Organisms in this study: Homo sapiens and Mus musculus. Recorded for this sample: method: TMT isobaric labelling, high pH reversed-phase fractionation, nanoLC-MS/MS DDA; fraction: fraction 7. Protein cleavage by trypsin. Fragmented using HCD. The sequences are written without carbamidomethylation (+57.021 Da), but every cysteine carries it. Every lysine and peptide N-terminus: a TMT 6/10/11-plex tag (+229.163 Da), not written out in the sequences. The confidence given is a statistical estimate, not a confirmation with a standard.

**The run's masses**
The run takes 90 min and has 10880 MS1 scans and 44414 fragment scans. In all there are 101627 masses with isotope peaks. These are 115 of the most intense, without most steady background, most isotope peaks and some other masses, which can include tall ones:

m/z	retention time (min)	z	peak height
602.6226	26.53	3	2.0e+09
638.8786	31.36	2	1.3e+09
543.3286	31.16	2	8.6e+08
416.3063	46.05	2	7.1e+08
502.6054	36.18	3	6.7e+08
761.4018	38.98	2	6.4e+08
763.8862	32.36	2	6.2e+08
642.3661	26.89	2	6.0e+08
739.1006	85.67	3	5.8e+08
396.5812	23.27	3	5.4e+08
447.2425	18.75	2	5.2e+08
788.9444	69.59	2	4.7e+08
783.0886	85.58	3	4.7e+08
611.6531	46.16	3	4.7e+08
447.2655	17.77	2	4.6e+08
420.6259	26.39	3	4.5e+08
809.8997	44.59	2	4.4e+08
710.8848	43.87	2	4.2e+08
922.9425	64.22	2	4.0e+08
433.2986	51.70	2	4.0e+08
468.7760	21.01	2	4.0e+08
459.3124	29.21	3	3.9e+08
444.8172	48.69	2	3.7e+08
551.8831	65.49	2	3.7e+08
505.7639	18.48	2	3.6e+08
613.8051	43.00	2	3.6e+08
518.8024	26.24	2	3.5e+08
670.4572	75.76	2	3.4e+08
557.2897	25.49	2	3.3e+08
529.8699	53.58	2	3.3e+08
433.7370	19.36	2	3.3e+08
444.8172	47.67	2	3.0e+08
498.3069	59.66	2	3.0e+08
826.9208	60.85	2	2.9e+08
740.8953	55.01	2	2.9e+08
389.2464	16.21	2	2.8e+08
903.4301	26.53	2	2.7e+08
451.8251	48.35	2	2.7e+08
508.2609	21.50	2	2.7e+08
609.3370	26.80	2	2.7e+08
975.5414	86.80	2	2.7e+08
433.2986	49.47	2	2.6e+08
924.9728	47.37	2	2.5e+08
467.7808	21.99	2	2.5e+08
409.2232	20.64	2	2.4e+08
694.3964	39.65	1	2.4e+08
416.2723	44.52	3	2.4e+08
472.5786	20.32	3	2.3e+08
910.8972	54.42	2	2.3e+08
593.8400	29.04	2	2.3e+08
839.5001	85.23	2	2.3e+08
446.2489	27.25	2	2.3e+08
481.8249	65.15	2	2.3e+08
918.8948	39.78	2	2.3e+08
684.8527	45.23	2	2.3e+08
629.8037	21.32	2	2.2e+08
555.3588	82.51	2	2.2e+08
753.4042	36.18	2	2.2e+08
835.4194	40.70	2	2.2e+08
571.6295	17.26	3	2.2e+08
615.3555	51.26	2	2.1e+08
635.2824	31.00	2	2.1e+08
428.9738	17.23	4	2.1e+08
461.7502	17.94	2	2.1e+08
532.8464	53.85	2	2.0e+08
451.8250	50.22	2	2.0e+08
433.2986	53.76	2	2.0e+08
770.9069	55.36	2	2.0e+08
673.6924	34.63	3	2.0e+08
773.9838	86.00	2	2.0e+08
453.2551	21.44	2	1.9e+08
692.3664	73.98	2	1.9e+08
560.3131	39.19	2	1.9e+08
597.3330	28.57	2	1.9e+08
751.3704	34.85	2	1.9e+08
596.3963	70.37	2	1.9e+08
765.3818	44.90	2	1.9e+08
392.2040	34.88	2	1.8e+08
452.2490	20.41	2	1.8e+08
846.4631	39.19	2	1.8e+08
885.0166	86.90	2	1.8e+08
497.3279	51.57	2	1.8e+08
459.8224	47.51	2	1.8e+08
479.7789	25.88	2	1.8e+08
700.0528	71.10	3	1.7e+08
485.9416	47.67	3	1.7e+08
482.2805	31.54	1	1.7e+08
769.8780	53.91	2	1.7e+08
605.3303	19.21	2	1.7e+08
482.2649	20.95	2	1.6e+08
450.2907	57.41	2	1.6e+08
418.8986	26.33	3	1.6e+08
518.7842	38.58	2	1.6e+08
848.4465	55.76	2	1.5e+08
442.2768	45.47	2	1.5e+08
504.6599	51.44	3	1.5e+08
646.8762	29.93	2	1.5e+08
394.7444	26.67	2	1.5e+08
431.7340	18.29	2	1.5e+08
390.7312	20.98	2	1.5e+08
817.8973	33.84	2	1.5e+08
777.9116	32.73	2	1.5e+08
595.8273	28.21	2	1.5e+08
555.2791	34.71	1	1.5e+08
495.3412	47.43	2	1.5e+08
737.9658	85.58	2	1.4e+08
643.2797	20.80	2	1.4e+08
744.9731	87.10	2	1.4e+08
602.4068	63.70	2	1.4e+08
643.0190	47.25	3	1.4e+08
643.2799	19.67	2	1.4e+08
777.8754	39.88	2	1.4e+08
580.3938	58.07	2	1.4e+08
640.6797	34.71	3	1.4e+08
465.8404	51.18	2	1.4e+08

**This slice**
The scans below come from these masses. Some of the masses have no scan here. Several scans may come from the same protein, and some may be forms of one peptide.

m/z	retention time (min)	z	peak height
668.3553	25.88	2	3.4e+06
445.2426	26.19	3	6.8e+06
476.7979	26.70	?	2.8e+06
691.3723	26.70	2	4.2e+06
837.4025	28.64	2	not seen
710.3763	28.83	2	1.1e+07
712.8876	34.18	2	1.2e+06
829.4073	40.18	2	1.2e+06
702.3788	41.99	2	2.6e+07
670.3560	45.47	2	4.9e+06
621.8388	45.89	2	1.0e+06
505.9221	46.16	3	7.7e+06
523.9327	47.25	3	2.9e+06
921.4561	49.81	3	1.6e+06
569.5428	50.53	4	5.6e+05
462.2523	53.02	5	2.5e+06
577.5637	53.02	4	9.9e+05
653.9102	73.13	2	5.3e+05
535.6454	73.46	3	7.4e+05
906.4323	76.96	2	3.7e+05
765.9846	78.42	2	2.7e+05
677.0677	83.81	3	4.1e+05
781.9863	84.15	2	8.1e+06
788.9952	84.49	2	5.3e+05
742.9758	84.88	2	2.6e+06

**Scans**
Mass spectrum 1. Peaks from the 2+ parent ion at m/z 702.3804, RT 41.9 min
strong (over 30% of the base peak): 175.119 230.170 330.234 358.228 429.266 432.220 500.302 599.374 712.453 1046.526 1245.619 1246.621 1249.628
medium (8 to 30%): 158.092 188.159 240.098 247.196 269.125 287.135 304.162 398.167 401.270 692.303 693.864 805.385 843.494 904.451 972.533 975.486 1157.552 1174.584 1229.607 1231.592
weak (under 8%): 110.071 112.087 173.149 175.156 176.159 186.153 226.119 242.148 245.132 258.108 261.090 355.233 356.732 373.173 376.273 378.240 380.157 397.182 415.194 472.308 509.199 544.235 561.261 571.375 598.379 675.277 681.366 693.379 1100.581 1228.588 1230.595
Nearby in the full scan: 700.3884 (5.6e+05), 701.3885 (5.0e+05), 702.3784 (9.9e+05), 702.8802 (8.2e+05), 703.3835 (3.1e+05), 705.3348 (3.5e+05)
Suggested sequence: QAAVLMEQER
Certainty: confident
Next best: none found
Explained peaks: b4 at 599.37 | whole tag at 230.17 | y1 at 175.12 | b5 at 712.45 | b1 at 358.23 | y9 at 1046.53 | b3 at 500.30 | a1 at 330.23 | b2 at 429.27 | y3 at 432.22 | y8 at 975.49 | b7 at 972.53 | b6 at 843.49 | y6 at 805.39 | p-NH3^2 at 693.86 | y7 at 904.45 | y1-NH3 at 158.09 | y5 at 692.30 | a2 at 401.27 | y2-NH3 at 287.14 | EQ-H2O internal at 240.10 | y2 at 304.16 | p-H2O^2 at 693.38 | EQ internal at 258.11 | a4 at 571.38 | y3-NH3 at 415.19 | a3 at 472.31 | AAVL internal at 355.23 | AAV internal at 242.15 | R-NH3 immonium at 112.09 | y5-NH3 at 675.28 | y4 at 561.26 | y4-NH3 at 544.24 | ME internal at 261.09 | LM internal at 245.13

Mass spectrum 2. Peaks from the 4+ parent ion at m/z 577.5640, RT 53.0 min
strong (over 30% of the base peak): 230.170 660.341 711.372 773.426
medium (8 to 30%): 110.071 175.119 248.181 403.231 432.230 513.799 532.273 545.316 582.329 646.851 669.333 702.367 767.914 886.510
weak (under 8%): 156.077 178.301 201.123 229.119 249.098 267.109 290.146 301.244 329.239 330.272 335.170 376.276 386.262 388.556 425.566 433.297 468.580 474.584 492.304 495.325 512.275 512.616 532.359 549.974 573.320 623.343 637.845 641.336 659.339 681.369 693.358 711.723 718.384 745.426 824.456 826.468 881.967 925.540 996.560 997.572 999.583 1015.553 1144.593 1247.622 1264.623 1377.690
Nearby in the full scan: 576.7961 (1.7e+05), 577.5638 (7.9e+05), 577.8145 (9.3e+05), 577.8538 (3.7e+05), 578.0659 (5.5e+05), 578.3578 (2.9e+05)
Suggested sequence: SDIDLLEEHKHELDR
Certainty: confident
Next best: none found
Explained peaks: b4 at 660.34 | b5 at 773.43 | y9^2 at 711.37 | whole tag at 230.17 | b2 at 432.23 | y1 at 175.12 | y7^2 at 582.33 | y10^2 at 767.91 | y8^2 at 646.85 | y6^2 at 513.80 | y5 at 669.33 | y4 at 532.27 | y9-H2O^2 at 702.37 | b3 at 545.32 | H immonium at 110.07 | y3 at 403.23 | b6 at 886.51 | y5^2 at 335.17 | b8 at 1144.59 | y8-H2O^2 at 637.85 | b7 at 1015.55 | y10^3 at 512.28 | y11^2 at 824.46 | y7^3 at 388.56 | a5 at 745.43 | HK internal at 495.33 | y12^2 at 881.97 | EH internal at 267.11 | y9^3 at 474.58 | y11^3 at 549.97 | b9^2 at 641.34 | y7-H2O^2 at 573.32 | EH-H2O internal at 249.10 | y2 at 290.15 | DI-CO internal at 201.12 | DI internal at 229.12

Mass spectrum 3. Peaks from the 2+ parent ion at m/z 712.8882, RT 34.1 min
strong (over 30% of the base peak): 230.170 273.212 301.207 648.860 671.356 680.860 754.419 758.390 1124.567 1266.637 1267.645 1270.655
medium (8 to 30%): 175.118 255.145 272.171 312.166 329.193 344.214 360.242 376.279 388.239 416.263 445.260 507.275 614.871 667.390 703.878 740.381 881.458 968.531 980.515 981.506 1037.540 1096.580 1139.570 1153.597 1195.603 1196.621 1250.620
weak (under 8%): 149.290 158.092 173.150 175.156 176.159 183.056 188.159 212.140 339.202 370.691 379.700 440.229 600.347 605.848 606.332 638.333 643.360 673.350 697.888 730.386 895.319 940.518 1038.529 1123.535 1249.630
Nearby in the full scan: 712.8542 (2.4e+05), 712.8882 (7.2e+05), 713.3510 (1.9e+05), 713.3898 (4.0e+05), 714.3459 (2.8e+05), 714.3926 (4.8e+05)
Suggested sequence: ASGPESPLQGPR
Certainty: confident
Next best: none found
Explained peaks: whole tag at 230.17 | b6 at 758.39 | y11 at 1124.57 | b1 at 301.21 | a1 at 273.21 | y7 at 754.42 | b5 at 671.36 | y3-NH3 at 312.17 | y1 at 175.12 | y10 at 1037.54 | y2-NH3 at 255.15 | b3 at 445.26 | p-H2O^2 at 703.88 | y9 at 980.52 | b2 at 388.24 | b8 at 968.53 | b9 at 1096.58 | y3 at 329.19 | y6 at 667.39 | b10 at 1153.60 | y2 at 272.17 | a2 at 360.24 | b6-H2O at 740.38 | y1-NH3 at 158.09 | PLQ internal at 339.20 | a5 at 643.36 | y4-NH3 at 440.23

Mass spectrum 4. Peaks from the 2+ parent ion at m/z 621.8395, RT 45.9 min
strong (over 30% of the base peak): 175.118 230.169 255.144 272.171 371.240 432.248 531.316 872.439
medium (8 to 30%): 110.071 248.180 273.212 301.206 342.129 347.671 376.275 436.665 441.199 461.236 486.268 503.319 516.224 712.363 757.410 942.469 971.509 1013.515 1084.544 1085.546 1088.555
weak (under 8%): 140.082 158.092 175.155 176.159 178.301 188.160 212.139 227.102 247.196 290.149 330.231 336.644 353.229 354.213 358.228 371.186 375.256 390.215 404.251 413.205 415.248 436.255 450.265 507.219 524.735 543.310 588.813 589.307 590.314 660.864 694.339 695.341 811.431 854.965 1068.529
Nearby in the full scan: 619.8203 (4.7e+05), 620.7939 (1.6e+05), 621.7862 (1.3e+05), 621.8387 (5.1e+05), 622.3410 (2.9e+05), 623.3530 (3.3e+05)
Suggested sequence: AMVPEDVPR
Certainty: confident
Next best: none found
Explained peaks: y3 at 371.24 | b6 at 872.44 | b3 at 531.32 | b2 at 432.25 | whole tag at 230.17 | y1 at 175.12 | y2-NH3 at 255.14 | y2 at 272.17 | b1 at 301.21 | y6 at 712.36 | PED internal at 342.13 | a3 at 503.32 | a1 at 273.21 | b7 at 971.51 | y8 at 942.47 | y4 at 486.27 | VPED internal at 441.20 | b5 at 757.41 | y7 at 811.43 | y6-NH3 at 695.34 | a2 at 404.25 | y1-NH3 at 158.09 | y3-NH3 at 354.21 | PE internal at 227.10 | y3-H2O at 353.23

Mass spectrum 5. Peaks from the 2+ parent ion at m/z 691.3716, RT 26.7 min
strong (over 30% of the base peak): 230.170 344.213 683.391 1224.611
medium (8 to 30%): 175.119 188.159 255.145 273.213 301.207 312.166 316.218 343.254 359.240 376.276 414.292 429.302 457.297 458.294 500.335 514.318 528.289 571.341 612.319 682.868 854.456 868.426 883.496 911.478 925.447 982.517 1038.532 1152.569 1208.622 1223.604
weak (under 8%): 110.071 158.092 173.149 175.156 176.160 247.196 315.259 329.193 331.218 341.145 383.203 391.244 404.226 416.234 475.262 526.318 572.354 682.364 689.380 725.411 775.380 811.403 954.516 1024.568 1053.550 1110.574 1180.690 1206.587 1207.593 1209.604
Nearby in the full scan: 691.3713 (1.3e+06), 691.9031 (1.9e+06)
Suggested sequence: NLGGPGEGAAGPR
Certainty: confident
Next best: none found
Explained peaks: whole tag at 230.17 | b1 at 344.21 | y11 at 925.45 | y1 at 175.12 | y6 at 528.29 | b2 at 457.30 | y2-NH3 at 255.15 | y3-NH3 at 312.17 | b4 at 571.34 | a2 at 429.30 | y12 at 1038.53 | a1 at 316.22 | b3 at 514.32 | b8 at 911.48 | b9 at 982.52 | b7 at 854.46 | y10 at 868.43 | y9 at 811.40 | y3 at 329.19 | y1-NH3 at 158.09 | p-H2O^2 at 682.36 | b10 at 1053.55 | b6 at 725.41 | y4-NH3 at 383.20 | GPGE internal at 341.15 | a9 at 954.52 | b11 at 1110.57

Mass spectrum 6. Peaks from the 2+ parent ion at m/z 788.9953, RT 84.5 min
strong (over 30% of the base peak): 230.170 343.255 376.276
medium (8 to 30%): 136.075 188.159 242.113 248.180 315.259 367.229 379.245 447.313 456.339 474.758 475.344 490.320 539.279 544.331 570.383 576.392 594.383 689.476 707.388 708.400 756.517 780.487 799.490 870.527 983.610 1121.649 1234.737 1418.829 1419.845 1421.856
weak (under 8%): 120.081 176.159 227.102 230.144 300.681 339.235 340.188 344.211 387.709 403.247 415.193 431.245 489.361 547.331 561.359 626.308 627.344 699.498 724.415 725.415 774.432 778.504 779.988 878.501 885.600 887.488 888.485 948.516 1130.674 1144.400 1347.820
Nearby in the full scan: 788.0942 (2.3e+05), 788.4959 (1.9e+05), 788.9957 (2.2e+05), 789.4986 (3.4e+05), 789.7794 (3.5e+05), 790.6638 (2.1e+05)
Suggested sequence: LINTQAIFAK
Certainty: confident
Next best: none found
Explained peaks: whole tag at 230.17 | y1 at 376.28 | b1 at 343.26 | y3 at 594.38 | b2 at 456.34 | a1 at 315.26 | y2 at 447.31 | b6 at 870.53 | y9 at 1234.74 | p-NH3^2 at 780.49 | y8 at 1121.65 | b3 at 570.38 | b7 at 983.61 | b5 at 799.49 | y5 at 778.50 | F immonium at 120.08 | p-H2O^2 at 779.99 | b8 at 1130.67 | NTQA internal at 415.19

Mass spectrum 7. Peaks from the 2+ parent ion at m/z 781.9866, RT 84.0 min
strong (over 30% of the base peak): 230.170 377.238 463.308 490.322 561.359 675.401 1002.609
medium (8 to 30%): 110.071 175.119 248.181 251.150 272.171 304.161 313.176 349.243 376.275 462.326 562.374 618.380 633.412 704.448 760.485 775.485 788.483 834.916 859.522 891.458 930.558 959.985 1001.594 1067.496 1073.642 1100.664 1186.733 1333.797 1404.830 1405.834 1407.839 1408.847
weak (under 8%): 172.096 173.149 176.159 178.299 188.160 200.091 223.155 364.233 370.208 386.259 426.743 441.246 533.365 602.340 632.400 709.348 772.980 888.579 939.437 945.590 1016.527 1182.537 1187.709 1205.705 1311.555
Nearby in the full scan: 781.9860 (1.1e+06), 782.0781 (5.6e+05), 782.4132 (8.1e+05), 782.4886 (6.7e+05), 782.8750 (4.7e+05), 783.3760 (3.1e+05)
Suggested sequence: FLAGGVAAAISK
Certainty: confident
Next best: none found
Explained peaks: whole tag at 230.17 | b1 at 377.24 | b2 at 490.32 | y2 at 463.31 | b5 at 675.40 | y9 at 1002.61 | b3 at 561.36 | a1 at 349.24 | y1 at 376.28 | y10 at 1073.64 | y11 at 1186.73 | b4 at 618.38 | a2 at 462.33 | b10 at 1100.66 | y8 at 945.59 | a3 at 533.37 | p-H2O^2 at 772.98

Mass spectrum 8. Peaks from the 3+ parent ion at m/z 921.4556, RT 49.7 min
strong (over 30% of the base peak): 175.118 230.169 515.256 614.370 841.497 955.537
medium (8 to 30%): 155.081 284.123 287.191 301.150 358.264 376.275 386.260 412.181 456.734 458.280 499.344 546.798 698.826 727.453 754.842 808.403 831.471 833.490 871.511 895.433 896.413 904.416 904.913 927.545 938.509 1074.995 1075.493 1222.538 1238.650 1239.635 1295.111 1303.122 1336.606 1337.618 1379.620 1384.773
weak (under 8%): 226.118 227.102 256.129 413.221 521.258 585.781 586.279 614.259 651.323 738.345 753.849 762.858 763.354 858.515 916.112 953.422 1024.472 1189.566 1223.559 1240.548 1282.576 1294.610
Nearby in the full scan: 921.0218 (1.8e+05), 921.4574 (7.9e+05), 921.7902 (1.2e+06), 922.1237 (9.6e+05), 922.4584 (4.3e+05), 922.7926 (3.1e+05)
Suggested sequence: GVLDLNNPGEQPEEESPGRPQDR
Certainty: confident
Next best: none found
Explained peaks: b4 at 614.37 | y1 at 175.12 | b7 at 955.54 | whole tag at 230.17 | b6 at 841.50 | y4 at 515.26 | y19^2 iso1 at 1075.49 | b2 at 386.26 | a2 at 358.26 | b5 at 727.45 | y16^2 iso1 at 904.91 | PGEQ internal at 412.18 | b1 at 287.19 | y8^2 at 456.73 | y16^2 at 904.42 | y12-NH3 at 1379.62 | PGE internal at 284.12 | y12^2 at 698.83 | b3 at 499.34 | y8-NH3 at 895.43 | b22^2 iso1 at 1295.11 | y19^2 at 1075.00 | y7-NH3 at 808.40 | b7-NH3 at 938.51 | b10 at 1238.65 | PG internal at 155.08 | a7 at 927.55 | y9^2 at 521.26 | y10^2 iso1 at 586.28 | y7^2 at 413.22 | y10^2 at 585.78 | b22^2 at 1294.61 | y13^2 iso1 at 763.35 | PGRPQD internal at 651.32 | y9-NH3 at 1024.47 | y11-NH3 at 1282.58 | y13^2 at 762.86 | PE internal at 227.10 | y13-H2O^2 at 753.85 | QP internal at 226.12

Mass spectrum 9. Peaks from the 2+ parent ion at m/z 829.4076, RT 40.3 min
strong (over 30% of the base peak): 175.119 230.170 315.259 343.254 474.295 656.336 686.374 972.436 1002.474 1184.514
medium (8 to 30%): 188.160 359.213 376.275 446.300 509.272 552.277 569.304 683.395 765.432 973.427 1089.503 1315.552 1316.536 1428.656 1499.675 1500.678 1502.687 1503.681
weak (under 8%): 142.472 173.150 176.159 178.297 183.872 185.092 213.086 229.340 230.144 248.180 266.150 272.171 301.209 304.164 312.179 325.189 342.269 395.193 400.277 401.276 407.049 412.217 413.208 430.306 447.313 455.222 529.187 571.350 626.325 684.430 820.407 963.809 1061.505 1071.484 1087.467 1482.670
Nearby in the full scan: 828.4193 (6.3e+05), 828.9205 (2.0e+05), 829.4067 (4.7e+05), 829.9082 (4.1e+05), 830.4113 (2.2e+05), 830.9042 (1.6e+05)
Suggested sequence: IMPDSNDSPPAER
Certainty: confident
Next best: none found
Explained peaks: y6 at 656.34 | whole tag at 230.17 | b1 at 343.25 | b2 at 474.30 | a1 at 315.26 | y9 at 972.44 | y1 at 175.12 | y11 at 1184.51 | b4 at 686.37 | b7 at 1002.47 | y5-NH3 at 552.28 | y5 at 569.30 | y12 at 1315.55 | b8 at 1089.50 | a2 at 446.30 | y4-NH3 at 455.22 | b3 at 571.35 | p-H2O^2 at 820.41 | y10 at 1087.47 | PDSND internal at 529.19 | PPA internal at 266.15 | PPAE internal at 395.19 | PD internal at 213.09 | y2 at 304.16 | SP internal at 185.09

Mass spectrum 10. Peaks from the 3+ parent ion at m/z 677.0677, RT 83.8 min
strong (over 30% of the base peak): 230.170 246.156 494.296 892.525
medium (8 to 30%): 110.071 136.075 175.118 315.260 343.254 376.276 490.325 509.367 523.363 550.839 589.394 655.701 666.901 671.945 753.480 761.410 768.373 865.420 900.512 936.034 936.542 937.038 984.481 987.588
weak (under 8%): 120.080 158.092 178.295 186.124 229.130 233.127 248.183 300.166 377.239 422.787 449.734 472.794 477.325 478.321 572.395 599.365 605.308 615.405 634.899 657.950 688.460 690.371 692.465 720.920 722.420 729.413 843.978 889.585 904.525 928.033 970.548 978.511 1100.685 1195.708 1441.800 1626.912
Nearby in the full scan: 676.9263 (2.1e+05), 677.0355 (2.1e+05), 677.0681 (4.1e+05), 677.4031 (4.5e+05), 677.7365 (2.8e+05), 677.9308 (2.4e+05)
Suggested sequence: LFVVKPSLYYDAR
Certainty: confident
Next best: none found
Explained peaks: y2 at 246.16 | whole tag at 230.17 | b11^2 at 892.53 | b1 at 343.25 | b5^2 at 523.36 | y1 at 175.12 | y8 at 984.48 | b2 at 490.33 | a1 at 315.26 | b9^2 at 753.48 | Y immonium at 136.08 | b8^2 at 671.95 | b3 at 589.39 | b4 at 688.46 | b7^2 at 615.41 | y1-NH3 at 158.09 | y12^2 at 843.98 | F immonium at 120.08 | y2-NH3 at 229.13 | b12^2 at 928.03

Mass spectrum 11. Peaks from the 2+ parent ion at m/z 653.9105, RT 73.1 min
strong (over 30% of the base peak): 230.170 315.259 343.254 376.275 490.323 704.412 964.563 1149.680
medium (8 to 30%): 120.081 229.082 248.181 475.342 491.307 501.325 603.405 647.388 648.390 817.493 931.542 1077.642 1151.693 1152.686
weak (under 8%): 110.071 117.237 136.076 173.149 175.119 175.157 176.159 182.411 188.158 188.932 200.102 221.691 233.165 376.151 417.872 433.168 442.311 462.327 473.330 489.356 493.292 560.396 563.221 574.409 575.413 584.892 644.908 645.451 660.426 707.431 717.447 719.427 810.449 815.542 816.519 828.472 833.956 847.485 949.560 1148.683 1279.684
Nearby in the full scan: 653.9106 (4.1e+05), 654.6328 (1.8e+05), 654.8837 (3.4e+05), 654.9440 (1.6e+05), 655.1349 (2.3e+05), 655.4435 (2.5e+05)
Suggested sequence: IFLGGVDK
Certainty: confident
Next best: none found
Explained peaks: whole tag at 230.17 | y1 at 376.28 | b1 at 343.25 | y5 at 704.41 | b2 at 490.32 | a1 at 315.26 | y7 at 964.56 | b3 at 603.41 | y6 at 817.49 | b7 at 931.54 | y2 at 491.31 | F immonium at 120.08 | y4 at 647.39 | b5 at 717.45 | a3 at 575.41 | b6 at 816.52 | b4 at 660.43 | a2 at 462.33 | p-H2O^2 at 644.91

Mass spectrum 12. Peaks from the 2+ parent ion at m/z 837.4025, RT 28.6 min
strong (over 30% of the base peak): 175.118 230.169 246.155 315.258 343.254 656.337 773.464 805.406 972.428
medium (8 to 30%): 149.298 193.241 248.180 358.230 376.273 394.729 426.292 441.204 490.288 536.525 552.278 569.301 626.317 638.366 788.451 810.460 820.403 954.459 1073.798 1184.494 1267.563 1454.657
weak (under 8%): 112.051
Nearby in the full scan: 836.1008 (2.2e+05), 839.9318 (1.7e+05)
Compared with scan 9, this peptide measures about 15.99 Da heavier. Recurring here: that scan's b1, y1, y5, y6, y9 and y11. Shifted by that mass: scan 9's b2 to 490.29.
Suggested sequence: IM[Oxidation]PDSNDSPPAER
Certainty: confident
Next best: none found
Explained peaks: whole tag at 230.17 | p-CH4SO^2 at 805.41 | y6 at 656.34 | a1 at 315.26 | y1 at 175.12 | b1 at 343.25 | y9 at 972.43 | b2 at 490.29 | y5 at 569.30 | b4-CH4SO at 638.37 | y11 at 1184.49 | b2-CH4SO at 426.29 | y5-NH3 at 552.28

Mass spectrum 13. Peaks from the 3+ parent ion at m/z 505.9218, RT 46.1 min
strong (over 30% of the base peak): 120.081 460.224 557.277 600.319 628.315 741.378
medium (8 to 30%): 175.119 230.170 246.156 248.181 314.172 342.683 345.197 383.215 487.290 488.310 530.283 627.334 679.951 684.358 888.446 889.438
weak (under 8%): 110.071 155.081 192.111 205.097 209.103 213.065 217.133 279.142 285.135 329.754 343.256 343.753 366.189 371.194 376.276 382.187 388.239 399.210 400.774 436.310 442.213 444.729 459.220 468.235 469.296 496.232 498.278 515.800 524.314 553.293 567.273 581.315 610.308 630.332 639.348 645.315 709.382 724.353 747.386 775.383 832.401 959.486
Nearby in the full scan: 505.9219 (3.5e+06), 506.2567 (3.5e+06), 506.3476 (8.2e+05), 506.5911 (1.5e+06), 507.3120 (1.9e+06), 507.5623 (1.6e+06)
Suggested sequence: DDPAFGGPFHAR
Certainty: confident
Next best: none found
Explained peaks: b2 at 460.22 | b4 at 628.32 | F immonium at 120.08 | y7 at 741.38 | b3 at 557.28 | a4 at 600.32 | y3 at 383.22 | y4 at 530.28 | y5 at 627.33 | y8 at 888.45 | y5^2 at 314.17 | whole tag at 230.17 | y1 at 175.12 | y6 at 684.36 | b1 at 345.20 | y2 at 246.16 | y6^2 at 342.68 | y3-NH3 at 366.19 | y7-NH3 at 724.35 | y7^2 at 371.19 | H immonium at 110.07 | a5 at 747.39 | b2-H2O at 442.21 | FG internal at 205.10 | b4-H2O at 610.31 | HA internal at 209.10 | b6 at 832.40 | y3^2 at 192.11 | PFH internal at 382.19 | y9 at 959.49 | b5 at 775.38 | y8^2 at 444.73 | GP internal at 155.08 | FH internal at 285.14

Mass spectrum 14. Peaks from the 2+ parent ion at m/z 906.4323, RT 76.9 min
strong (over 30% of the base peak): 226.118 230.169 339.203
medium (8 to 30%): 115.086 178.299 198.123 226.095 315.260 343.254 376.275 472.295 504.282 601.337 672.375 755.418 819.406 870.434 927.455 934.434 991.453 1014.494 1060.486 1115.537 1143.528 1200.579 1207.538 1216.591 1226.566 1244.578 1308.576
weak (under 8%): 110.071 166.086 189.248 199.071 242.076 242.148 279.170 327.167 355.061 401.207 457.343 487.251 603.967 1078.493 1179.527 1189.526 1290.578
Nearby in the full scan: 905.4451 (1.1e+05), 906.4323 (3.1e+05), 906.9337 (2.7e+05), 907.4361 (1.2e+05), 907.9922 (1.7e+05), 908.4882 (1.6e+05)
Suggested sequence: IEEAM[Oxidation]DGSETPQLF
Certainty: confident
Next best: none found
Explained peaks: whole tag at 230.17 | PQL internal at 339.20 | b4 at 672.38 | b1 at 343.25 | b6-CH4SO at 870.43 | b9 at 1207.54 | b9-CH4SO at 1143.53 | b10 at 1308.58 | b3 at 601.34 | b6 at 934.43 | b2 at 472.30 | b8-CH4SO at 1014.49 | b7-CH4SO at 927.46 | b5 at 819.41 | b10-CH4SO at 1244.58 | y4 at 504.28 | b7 at 991.45 | a1 at 315.26 | b8-H2O at 1060.49 | b10-H2O at 1290.58 | y4-NH3 at 487.25 | b9-H2O at 1189.53 | b8 at 1078.49 | y2 at 279.17 | TPQ internal at 327.17 | y1 at 166.09

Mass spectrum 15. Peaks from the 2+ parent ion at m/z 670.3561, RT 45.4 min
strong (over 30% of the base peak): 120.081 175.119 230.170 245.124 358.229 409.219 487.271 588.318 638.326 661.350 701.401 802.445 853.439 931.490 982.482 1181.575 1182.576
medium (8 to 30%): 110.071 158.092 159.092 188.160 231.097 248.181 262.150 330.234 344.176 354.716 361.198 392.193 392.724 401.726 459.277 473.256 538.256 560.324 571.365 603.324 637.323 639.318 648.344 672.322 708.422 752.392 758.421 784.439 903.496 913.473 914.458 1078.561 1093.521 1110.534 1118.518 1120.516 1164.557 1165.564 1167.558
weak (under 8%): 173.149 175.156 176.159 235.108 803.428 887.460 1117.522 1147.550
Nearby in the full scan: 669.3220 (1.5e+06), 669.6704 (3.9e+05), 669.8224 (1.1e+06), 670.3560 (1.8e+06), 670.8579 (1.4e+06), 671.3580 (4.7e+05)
Suggested sequence: QETLTEFSR
Certainty: confident
Next best: none found
Explained peaks: whole tag at 230.17 | y1 at 175.12 | b6 at 931.49 | y3 at 409.22 | b3 at 588.32 | b1 at 358.23 | b4 at 701.40 | b2 at 487.27 | y8 at 982.48 | y2-NH3 at 245.12 | b5 at 802.45 | p-H2O^2 at 661.35 | y7 at 853.44 | F immonium at 120.08 | a1 at 330.23 | b5-H2O at 784.44 | y1-NH3 at 158.09 | y3-NH3 at 392.19 | b6-H2O at 913.47 | a6 at 903.50 | y6 at 752.39 | b7 at 1078.56 | y2 at 262.15 | b6-NH3 at 914.46 | a2 at 459.28 | a3 at 560.32 | ET internal at 231.10 | y4 at 538.26 | FS internal at 235.11

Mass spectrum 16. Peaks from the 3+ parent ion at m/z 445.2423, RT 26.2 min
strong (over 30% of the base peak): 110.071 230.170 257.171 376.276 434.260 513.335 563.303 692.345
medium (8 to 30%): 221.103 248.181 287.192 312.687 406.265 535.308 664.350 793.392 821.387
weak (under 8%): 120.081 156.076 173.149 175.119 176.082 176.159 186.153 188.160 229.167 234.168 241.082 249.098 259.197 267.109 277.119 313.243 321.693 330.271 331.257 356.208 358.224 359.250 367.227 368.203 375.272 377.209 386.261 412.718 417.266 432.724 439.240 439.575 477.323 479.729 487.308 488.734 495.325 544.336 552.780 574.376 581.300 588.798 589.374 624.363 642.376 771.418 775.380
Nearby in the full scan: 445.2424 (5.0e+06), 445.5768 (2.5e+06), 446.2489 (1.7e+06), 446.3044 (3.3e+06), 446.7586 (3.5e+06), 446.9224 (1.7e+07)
Suggested sequence: GFEEEHK
Certainty: confident
Next best: none found
Explained peaks: y1 at 376.28 | whole tag at 230.17 | b3 at 563.30 | H immonium at 110.07 | y2^2 at 257.17 | b4 at 692.35 | b2 at 434.26 | y2 at 513.34 | a4 at 664.35 | a3 at 535.31 | a2 at 406.27 | b5 at 821.39 | a5 at 793.39 | b1 at 287.19 | y3-H2O^2 at 312.69 | F immonium at 120.08 | EH-H2O internal at 249.10 | y3 at 642.38 | y3-H2O at 624.36 | EH internal at 267.11 | y4-H2O^2 at 377.21 | y3^2 at 321.69 | a1 at 259.20 | p-H2O^3 iso1 at 439.58 | y1-NH3 at 359.25 | y4 at 771.42 | b6^2 at 479.73 | p-H2O^3 at 439.24 | FE internal at 277.12 | y2-H2O at 495.33

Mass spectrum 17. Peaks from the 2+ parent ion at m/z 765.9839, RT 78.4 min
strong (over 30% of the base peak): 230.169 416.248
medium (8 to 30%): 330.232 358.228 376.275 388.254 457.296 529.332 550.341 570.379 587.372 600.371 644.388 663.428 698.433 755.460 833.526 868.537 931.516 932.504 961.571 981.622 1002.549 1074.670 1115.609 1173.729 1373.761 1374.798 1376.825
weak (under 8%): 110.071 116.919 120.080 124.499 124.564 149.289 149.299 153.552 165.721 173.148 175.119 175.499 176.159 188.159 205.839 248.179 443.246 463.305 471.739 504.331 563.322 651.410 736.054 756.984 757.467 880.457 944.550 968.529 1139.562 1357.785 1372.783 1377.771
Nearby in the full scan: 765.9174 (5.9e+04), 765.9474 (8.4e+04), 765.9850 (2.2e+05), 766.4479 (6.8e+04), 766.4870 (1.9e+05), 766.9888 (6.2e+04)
Suggested sequence: QVLQGLLSSK
Certainty: confident
Next best: none found
Explained peaks: whole tag at 230.17 | y8-NH3^2 at 529.33 | b1 at 358.23 | y1 at 376.28 | b2 at 457.30 | b3 at 570.38 | y6 at 833.53 | y8 at 1074.67 | y3 at 550.34 | b4 at 698.43 | y4 at 663.43 | b6 at 868.54 | a1 at 330.23 | y9^2 at 587.37 | y7 at 961.57 | y9 at 1173.73 | b7 at 981.62 | b5 at 755.46 | y2 at 463.31 | y7-NH3 at 944.55 | p-NH3^2 at 757.47 | p-H2O^2 at 756.98

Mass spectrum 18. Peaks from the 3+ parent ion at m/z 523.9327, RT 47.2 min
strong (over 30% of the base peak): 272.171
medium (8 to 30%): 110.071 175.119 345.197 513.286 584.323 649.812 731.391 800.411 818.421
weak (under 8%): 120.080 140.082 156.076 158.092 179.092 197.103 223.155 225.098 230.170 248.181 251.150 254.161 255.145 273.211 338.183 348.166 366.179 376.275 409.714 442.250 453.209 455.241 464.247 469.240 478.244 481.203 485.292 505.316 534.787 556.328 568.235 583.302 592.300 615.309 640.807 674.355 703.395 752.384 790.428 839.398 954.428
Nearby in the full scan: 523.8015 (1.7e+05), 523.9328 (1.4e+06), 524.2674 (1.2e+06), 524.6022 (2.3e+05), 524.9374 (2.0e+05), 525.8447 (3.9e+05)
Suggested sequence: DPAAFSHLDDPR
Certainty: confident
Next best: none found
Explained peaks: y2 at 272.17 | b4 at 584.32 | b6 at 818.42 | H immonium at 110.07 | y1 at 175.12 | b1 at 345.20 | b5 at 731.39 | b10^2 at 649.81 | b6-H2O at 800.41 | b3 at 513.29 | y2-NH3 at 255.15 | HLDD internal at 481.20 | F immonium at 120.08 | b9^2 at 592.30 | b7^2 at 478.24 | whole tag at 230.17 | b7-H2O^2 at 469.24 | a4 at 556.33 | a5 at 703.40 | SH internal at 225.10 | a6 at 790.43 | y2-H2O at 254.16 | HL internal at 251.15 | SH-CO internal at 197.10 | b2 at 442.25 | HL-CO internal at 223.16 | y7 at 839.40 | a3 at 485.29 | y5 at 615.31 | b8^2 at 534.79 | y1-NH3 at 158.09 | HLD internal at 366.18 | b10-H2O^2 at 640.81 | SHL internal at 338.18 | SHLD internal at 453.21

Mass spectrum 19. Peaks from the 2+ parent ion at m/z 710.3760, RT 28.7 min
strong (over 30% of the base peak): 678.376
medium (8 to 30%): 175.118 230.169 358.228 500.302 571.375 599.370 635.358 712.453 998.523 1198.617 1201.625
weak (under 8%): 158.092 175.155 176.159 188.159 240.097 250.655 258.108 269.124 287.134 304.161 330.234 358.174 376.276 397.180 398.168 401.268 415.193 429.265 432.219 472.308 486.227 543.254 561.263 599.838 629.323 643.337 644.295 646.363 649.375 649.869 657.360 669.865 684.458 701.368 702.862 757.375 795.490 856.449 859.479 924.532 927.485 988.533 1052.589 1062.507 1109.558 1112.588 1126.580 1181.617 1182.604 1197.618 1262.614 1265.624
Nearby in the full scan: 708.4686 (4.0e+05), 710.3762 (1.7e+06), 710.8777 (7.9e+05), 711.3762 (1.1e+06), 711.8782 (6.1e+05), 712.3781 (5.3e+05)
Against scan 1, this peptide measures about 15.99 Da heavier. Shared peaks include that scan's b2, b3, b4, b5, y1, y2, y3 and y4. Shifted by that mass: that scan's b7 to 988.53.
Suggested sequence: QAAVLM[Oxidation]EQER
Certainty: confident
Next best: none found
Explained peaks: p-CH4SO^2 at 678.38 | b4 at 599.37 | whole tag at 230.17 | b1 at 358.23 | b3 at 500.30 | y1 at 175.12 | y9-CH4SO at 998.52 | b5 at 712.45 | a4 at 571.38 | a1 at 330.23 | b2 at 429.27 | y3 at 432.22 | y8-CH4SO at 927.49 | b6-CH4SO at 795.49 | b7-CH4SO at 924.53 | a5 at 684.46 | y4 at 561.26 | y7-CH4SO at 856.45 | y5-CH4SO at 644.30 | y1-NH3 at 158.09 | y4-H2O at 543.25 | a3 at 472.31 | y2-NH3 at 287.13 | b8-CH4SO at 1052.59 | a2 at 401.27 | p-H2O^2 at 701.37 | y3-NH3 at 415.19 | y2 at 304.16 | b7 at 988.53

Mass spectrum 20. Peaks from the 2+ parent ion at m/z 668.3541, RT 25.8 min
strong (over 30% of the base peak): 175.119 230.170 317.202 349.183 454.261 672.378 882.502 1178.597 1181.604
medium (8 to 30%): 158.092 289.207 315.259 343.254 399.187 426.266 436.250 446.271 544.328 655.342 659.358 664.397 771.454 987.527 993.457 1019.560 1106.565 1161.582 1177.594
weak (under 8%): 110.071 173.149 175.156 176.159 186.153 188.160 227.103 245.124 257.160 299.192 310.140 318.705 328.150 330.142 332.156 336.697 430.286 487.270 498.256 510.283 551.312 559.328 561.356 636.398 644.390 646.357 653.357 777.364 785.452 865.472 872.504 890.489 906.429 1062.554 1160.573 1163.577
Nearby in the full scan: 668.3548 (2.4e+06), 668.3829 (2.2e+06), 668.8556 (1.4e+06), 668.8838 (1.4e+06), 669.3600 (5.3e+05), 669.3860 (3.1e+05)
Suggested sequence: ISNQVTDSSR
Certainty: confident
Next best: none found
Explained peaks: whole tag at 230.17 | y3 at 349.18 | y1 at 175.12 | y9 at 993.46 | b7 at 987.53 | a1 at 315.26 | b1 at 343.25 | y1-NH3 at 158.09 | b3 at 544.33 | b5 at 771.45 | b2 at 430.29 | y2-NH3 at 245.12 | y3-NH3 at 332.16 | y8 at 906.43 | b6 at 872.50 | SNQ internal at 330.14

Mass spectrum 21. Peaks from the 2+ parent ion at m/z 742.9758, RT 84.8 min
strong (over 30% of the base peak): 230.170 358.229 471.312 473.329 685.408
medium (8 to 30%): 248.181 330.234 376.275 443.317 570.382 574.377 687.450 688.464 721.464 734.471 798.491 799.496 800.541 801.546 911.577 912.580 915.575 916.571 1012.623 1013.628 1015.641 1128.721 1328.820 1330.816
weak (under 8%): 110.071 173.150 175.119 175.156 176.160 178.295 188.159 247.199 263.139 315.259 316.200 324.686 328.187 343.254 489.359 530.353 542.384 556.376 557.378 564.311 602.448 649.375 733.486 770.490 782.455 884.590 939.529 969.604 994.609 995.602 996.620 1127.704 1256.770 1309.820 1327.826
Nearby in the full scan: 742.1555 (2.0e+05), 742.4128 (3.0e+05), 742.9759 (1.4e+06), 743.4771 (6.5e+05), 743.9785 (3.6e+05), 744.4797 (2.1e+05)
Suggested sequence: QLVDLLTPK
Certainty: confident
Next best: none found
Explained peaks: y2 at 473.33 | whole tag at 230.17 | b1 at 358.23 | b4 at 685.41 | b2 at 471.31 | y1 at 376.28 | y3 at 574.38 | b3 at 570.38 | b5 at 798.49 | a1 at 330.23 | b6 at 911.58 | y5 at 800.54 | a2 at 443.32 | y6 at 915.58 | b7 at 1012.62 | b7-NH3 at 995.60 | a3 at 542.38 | b7-H2O at 994.61 | y7-H2O at 996.62 | LVD internal at 328.19

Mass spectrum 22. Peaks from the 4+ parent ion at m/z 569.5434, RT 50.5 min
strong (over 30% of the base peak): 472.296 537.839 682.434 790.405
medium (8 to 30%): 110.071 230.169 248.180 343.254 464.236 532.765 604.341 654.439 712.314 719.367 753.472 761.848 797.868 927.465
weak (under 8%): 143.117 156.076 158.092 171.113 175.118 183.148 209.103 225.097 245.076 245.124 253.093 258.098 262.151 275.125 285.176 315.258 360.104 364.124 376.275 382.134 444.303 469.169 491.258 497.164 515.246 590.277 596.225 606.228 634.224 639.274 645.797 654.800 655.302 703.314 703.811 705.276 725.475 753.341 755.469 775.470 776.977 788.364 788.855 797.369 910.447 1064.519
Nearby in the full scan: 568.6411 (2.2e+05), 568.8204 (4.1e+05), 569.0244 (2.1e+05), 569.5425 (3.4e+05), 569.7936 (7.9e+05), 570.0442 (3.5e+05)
Suggested sequence: LEPLAVDEDHHADLTQSR
Certainty: confident
Next best: none found
Explained peaks: b2 at 472.30 | y7 at 790.41 | b4 at 682.43 | y8 at 927.47 | b5 at 753.47 | y5 at 604.34 | b1 at 343.25 | H immonium at 110.07 | whole tag at 230.17 | y12^2 at 712.31 | y9^2 at 532.77 | y6 at 719.37 | y13^2 at 761.85 | a4 at 654.44 | y8^2 at 464.24 | y14^2 iso1 at 797.87 | y1 at 175.12 | y4 at 491.26 | y14^2 at 797.37 | a2 at 444.30 | a1 at 315.26 | DEDH internal at 497.16 | AV-CO internal at 143.12 | HH internal at 275.13 | y12-H2O^2 iso1 at 703.81 | a5 at 725.48 | y11^2 iso1 at 655.30 | y11^2 at 654.80 | y11-H2O^2 at 645.80 | y12-H2O^2 at 703.31 | y14-H2O^2 at 788.36 | y2 at 262.15 | y10^2 at 590.28 | DH internal at 253.09 | y9 at 1064.52 | y13-NH3^2 at 753.34 | y14-NH3^2 at 788.86 | HA internal at 209.10 | AV internal at 171.11 | y1-NH3 at 158.09 | y2-NH3 at 245.12 | EDH-H2O internal at 364.12 | EDH internal at 382.13 | DH-CO internal at 225.10 | DE internal at 245.08 | DED internal at 360.10

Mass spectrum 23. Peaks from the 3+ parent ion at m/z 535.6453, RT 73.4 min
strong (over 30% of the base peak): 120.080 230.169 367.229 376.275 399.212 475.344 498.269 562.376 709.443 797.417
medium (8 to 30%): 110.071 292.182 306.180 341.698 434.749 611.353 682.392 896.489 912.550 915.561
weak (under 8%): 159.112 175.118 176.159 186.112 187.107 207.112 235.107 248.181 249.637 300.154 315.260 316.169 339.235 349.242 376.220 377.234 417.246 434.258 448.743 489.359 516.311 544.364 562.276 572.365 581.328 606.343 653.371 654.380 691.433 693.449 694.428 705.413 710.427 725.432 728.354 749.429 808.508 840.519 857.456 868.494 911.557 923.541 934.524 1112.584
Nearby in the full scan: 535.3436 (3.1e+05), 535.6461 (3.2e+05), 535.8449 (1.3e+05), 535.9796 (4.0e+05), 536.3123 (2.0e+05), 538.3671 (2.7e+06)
Suggested sequence: HMLADVFSVK
Certainty: confident
Next best: none found
Explained peaks: b5 at 797.42 | b5^2 at 399.21 | y3 at 562.38 | y1 at 376.28 | y2 at 475.34 | b2 at 498.27 | y4 at 709.44 | F immonium at 120.08 | whole tag at 230.17 | b1 at 367.23 | b3^2 at 306.18 | b6 at 896.49 | b3 at 611.35 | b4^2 at 341.70 | b4 at 682.39 | H immonium at 110.07 | b2^2 at 249.64 | y4-H2O at 691.43 | SV internal at 187.11 | FS-CO internal at 207.11 | SV-CO internal at 159.11 | b6^2 at 448.74 | LAD internal at 300.15 | FS internal at 235.11 | a6 at 868.49 | y3-H2O at 544.36 | a1 at 339.24 | y6 at 923.54 | MLA internal at 316.17 | y5 at 808.51 | b8-H2O at 1112.58

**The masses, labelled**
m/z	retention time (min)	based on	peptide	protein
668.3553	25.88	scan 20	ISNQVTDSSR	Daam1
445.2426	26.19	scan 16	GFEEEHK	Sf3b2
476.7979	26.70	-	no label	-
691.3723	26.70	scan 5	NLGGPGEGAAGPR	Kmt2b
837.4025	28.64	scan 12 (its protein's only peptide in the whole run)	IM[Oxidation]PDSNDSPPAER	Spin1 (rests on one peptide)
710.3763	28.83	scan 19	QAAVLM[Oxidation]EQER	Sf3b2
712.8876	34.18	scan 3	ASGPESPLQGPR	Kmt2b
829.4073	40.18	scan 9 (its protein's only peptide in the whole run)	IMPDSNDSPPAER	Spin1 (rests on one peptide)
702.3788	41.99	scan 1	QAAVLMEQER	Sf3b2
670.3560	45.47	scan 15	QETLTEFSR	Iqcb1
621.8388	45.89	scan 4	AMVPEDVPR	Kmt2b
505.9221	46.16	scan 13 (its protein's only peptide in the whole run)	DDPAFGGPFHAR	Slc25a46 (rests on one peptide)
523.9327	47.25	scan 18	DPAAFSHLDDPR	Kmt2b
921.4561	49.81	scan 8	GVLDLNNPGEQPEEESPGRPQDR	Kmt2b
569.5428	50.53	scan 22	LEPLAVDEDHHADLTQSR	Dhps
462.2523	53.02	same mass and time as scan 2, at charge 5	SDIDLLEEHKHELDR	Daam1
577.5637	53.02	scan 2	SDIDLLEEHKHELDR	Daam1
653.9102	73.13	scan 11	IFLGGVDK	Slc25a5 (or a close relative)
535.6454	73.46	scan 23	HMLADVFSVK	Tsnax
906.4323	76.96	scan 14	IEEAM[Oxidation]DGSETPQLF	Sf3b2
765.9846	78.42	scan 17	QVLQGLLSSK	Kmt2b
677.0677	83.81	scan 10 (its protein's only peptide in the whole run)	LFVVKPSLYYDAR	Ndufb5 (rests on one peptide)
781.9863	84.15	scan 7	FLAGGVAAAISK	Slc25a5
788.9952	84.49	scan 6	LINTQAIFAK	Dhps
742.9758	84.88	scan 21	QLVDLLTPK	Iqcb1

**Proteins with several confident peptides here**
- Scans 1, 14, 16 and 19: 3 peptides of Splicing factor 3B subunit 2 (Sf3b2, Q3UJB0). These scans cover residues 166-175, 406-412 and 754-767 of its 878 residues.
- Scans 2 and 20: 2 peptides of Disheveled-associated activator of morphogenesis 1 (Daam1, Q8BPM0). These scans cover residues 738-752 and 1059-1068 of its 1077 residues.
- Scans 3, 4, 5, 8, 17 and 18: 6 peptides of Histone-lysine N-methyltransferase 2B (Kmt2b, O08550). These scans cover residues 861-872, 889-897, 1421-1430, 1574-1585, 2116-2128 and 2331-2353 of its 2713 residues.
- Scans 6 and 22: 2 peptides of Deoxyhypusine synthase (Dhps, Q3TXU5). These scans cover residues 74-91 and 265-274 of its 369 residues.
- Scans 7 and 11: 2 peptides of ADP/ATP translocase 2 (Slc25a5, P51881). These scans cover residues 12-23 and 98-105 of its 298 residues. 1 of the peptides could also come from a close relative.
- Scans 15 and 21: 2 peptides of IQ calmodulin-binding motif-containing protein 1 (Iqcb1, Q8BP00). These scans cover residues 264-272 and 276-284 of its 598 residues.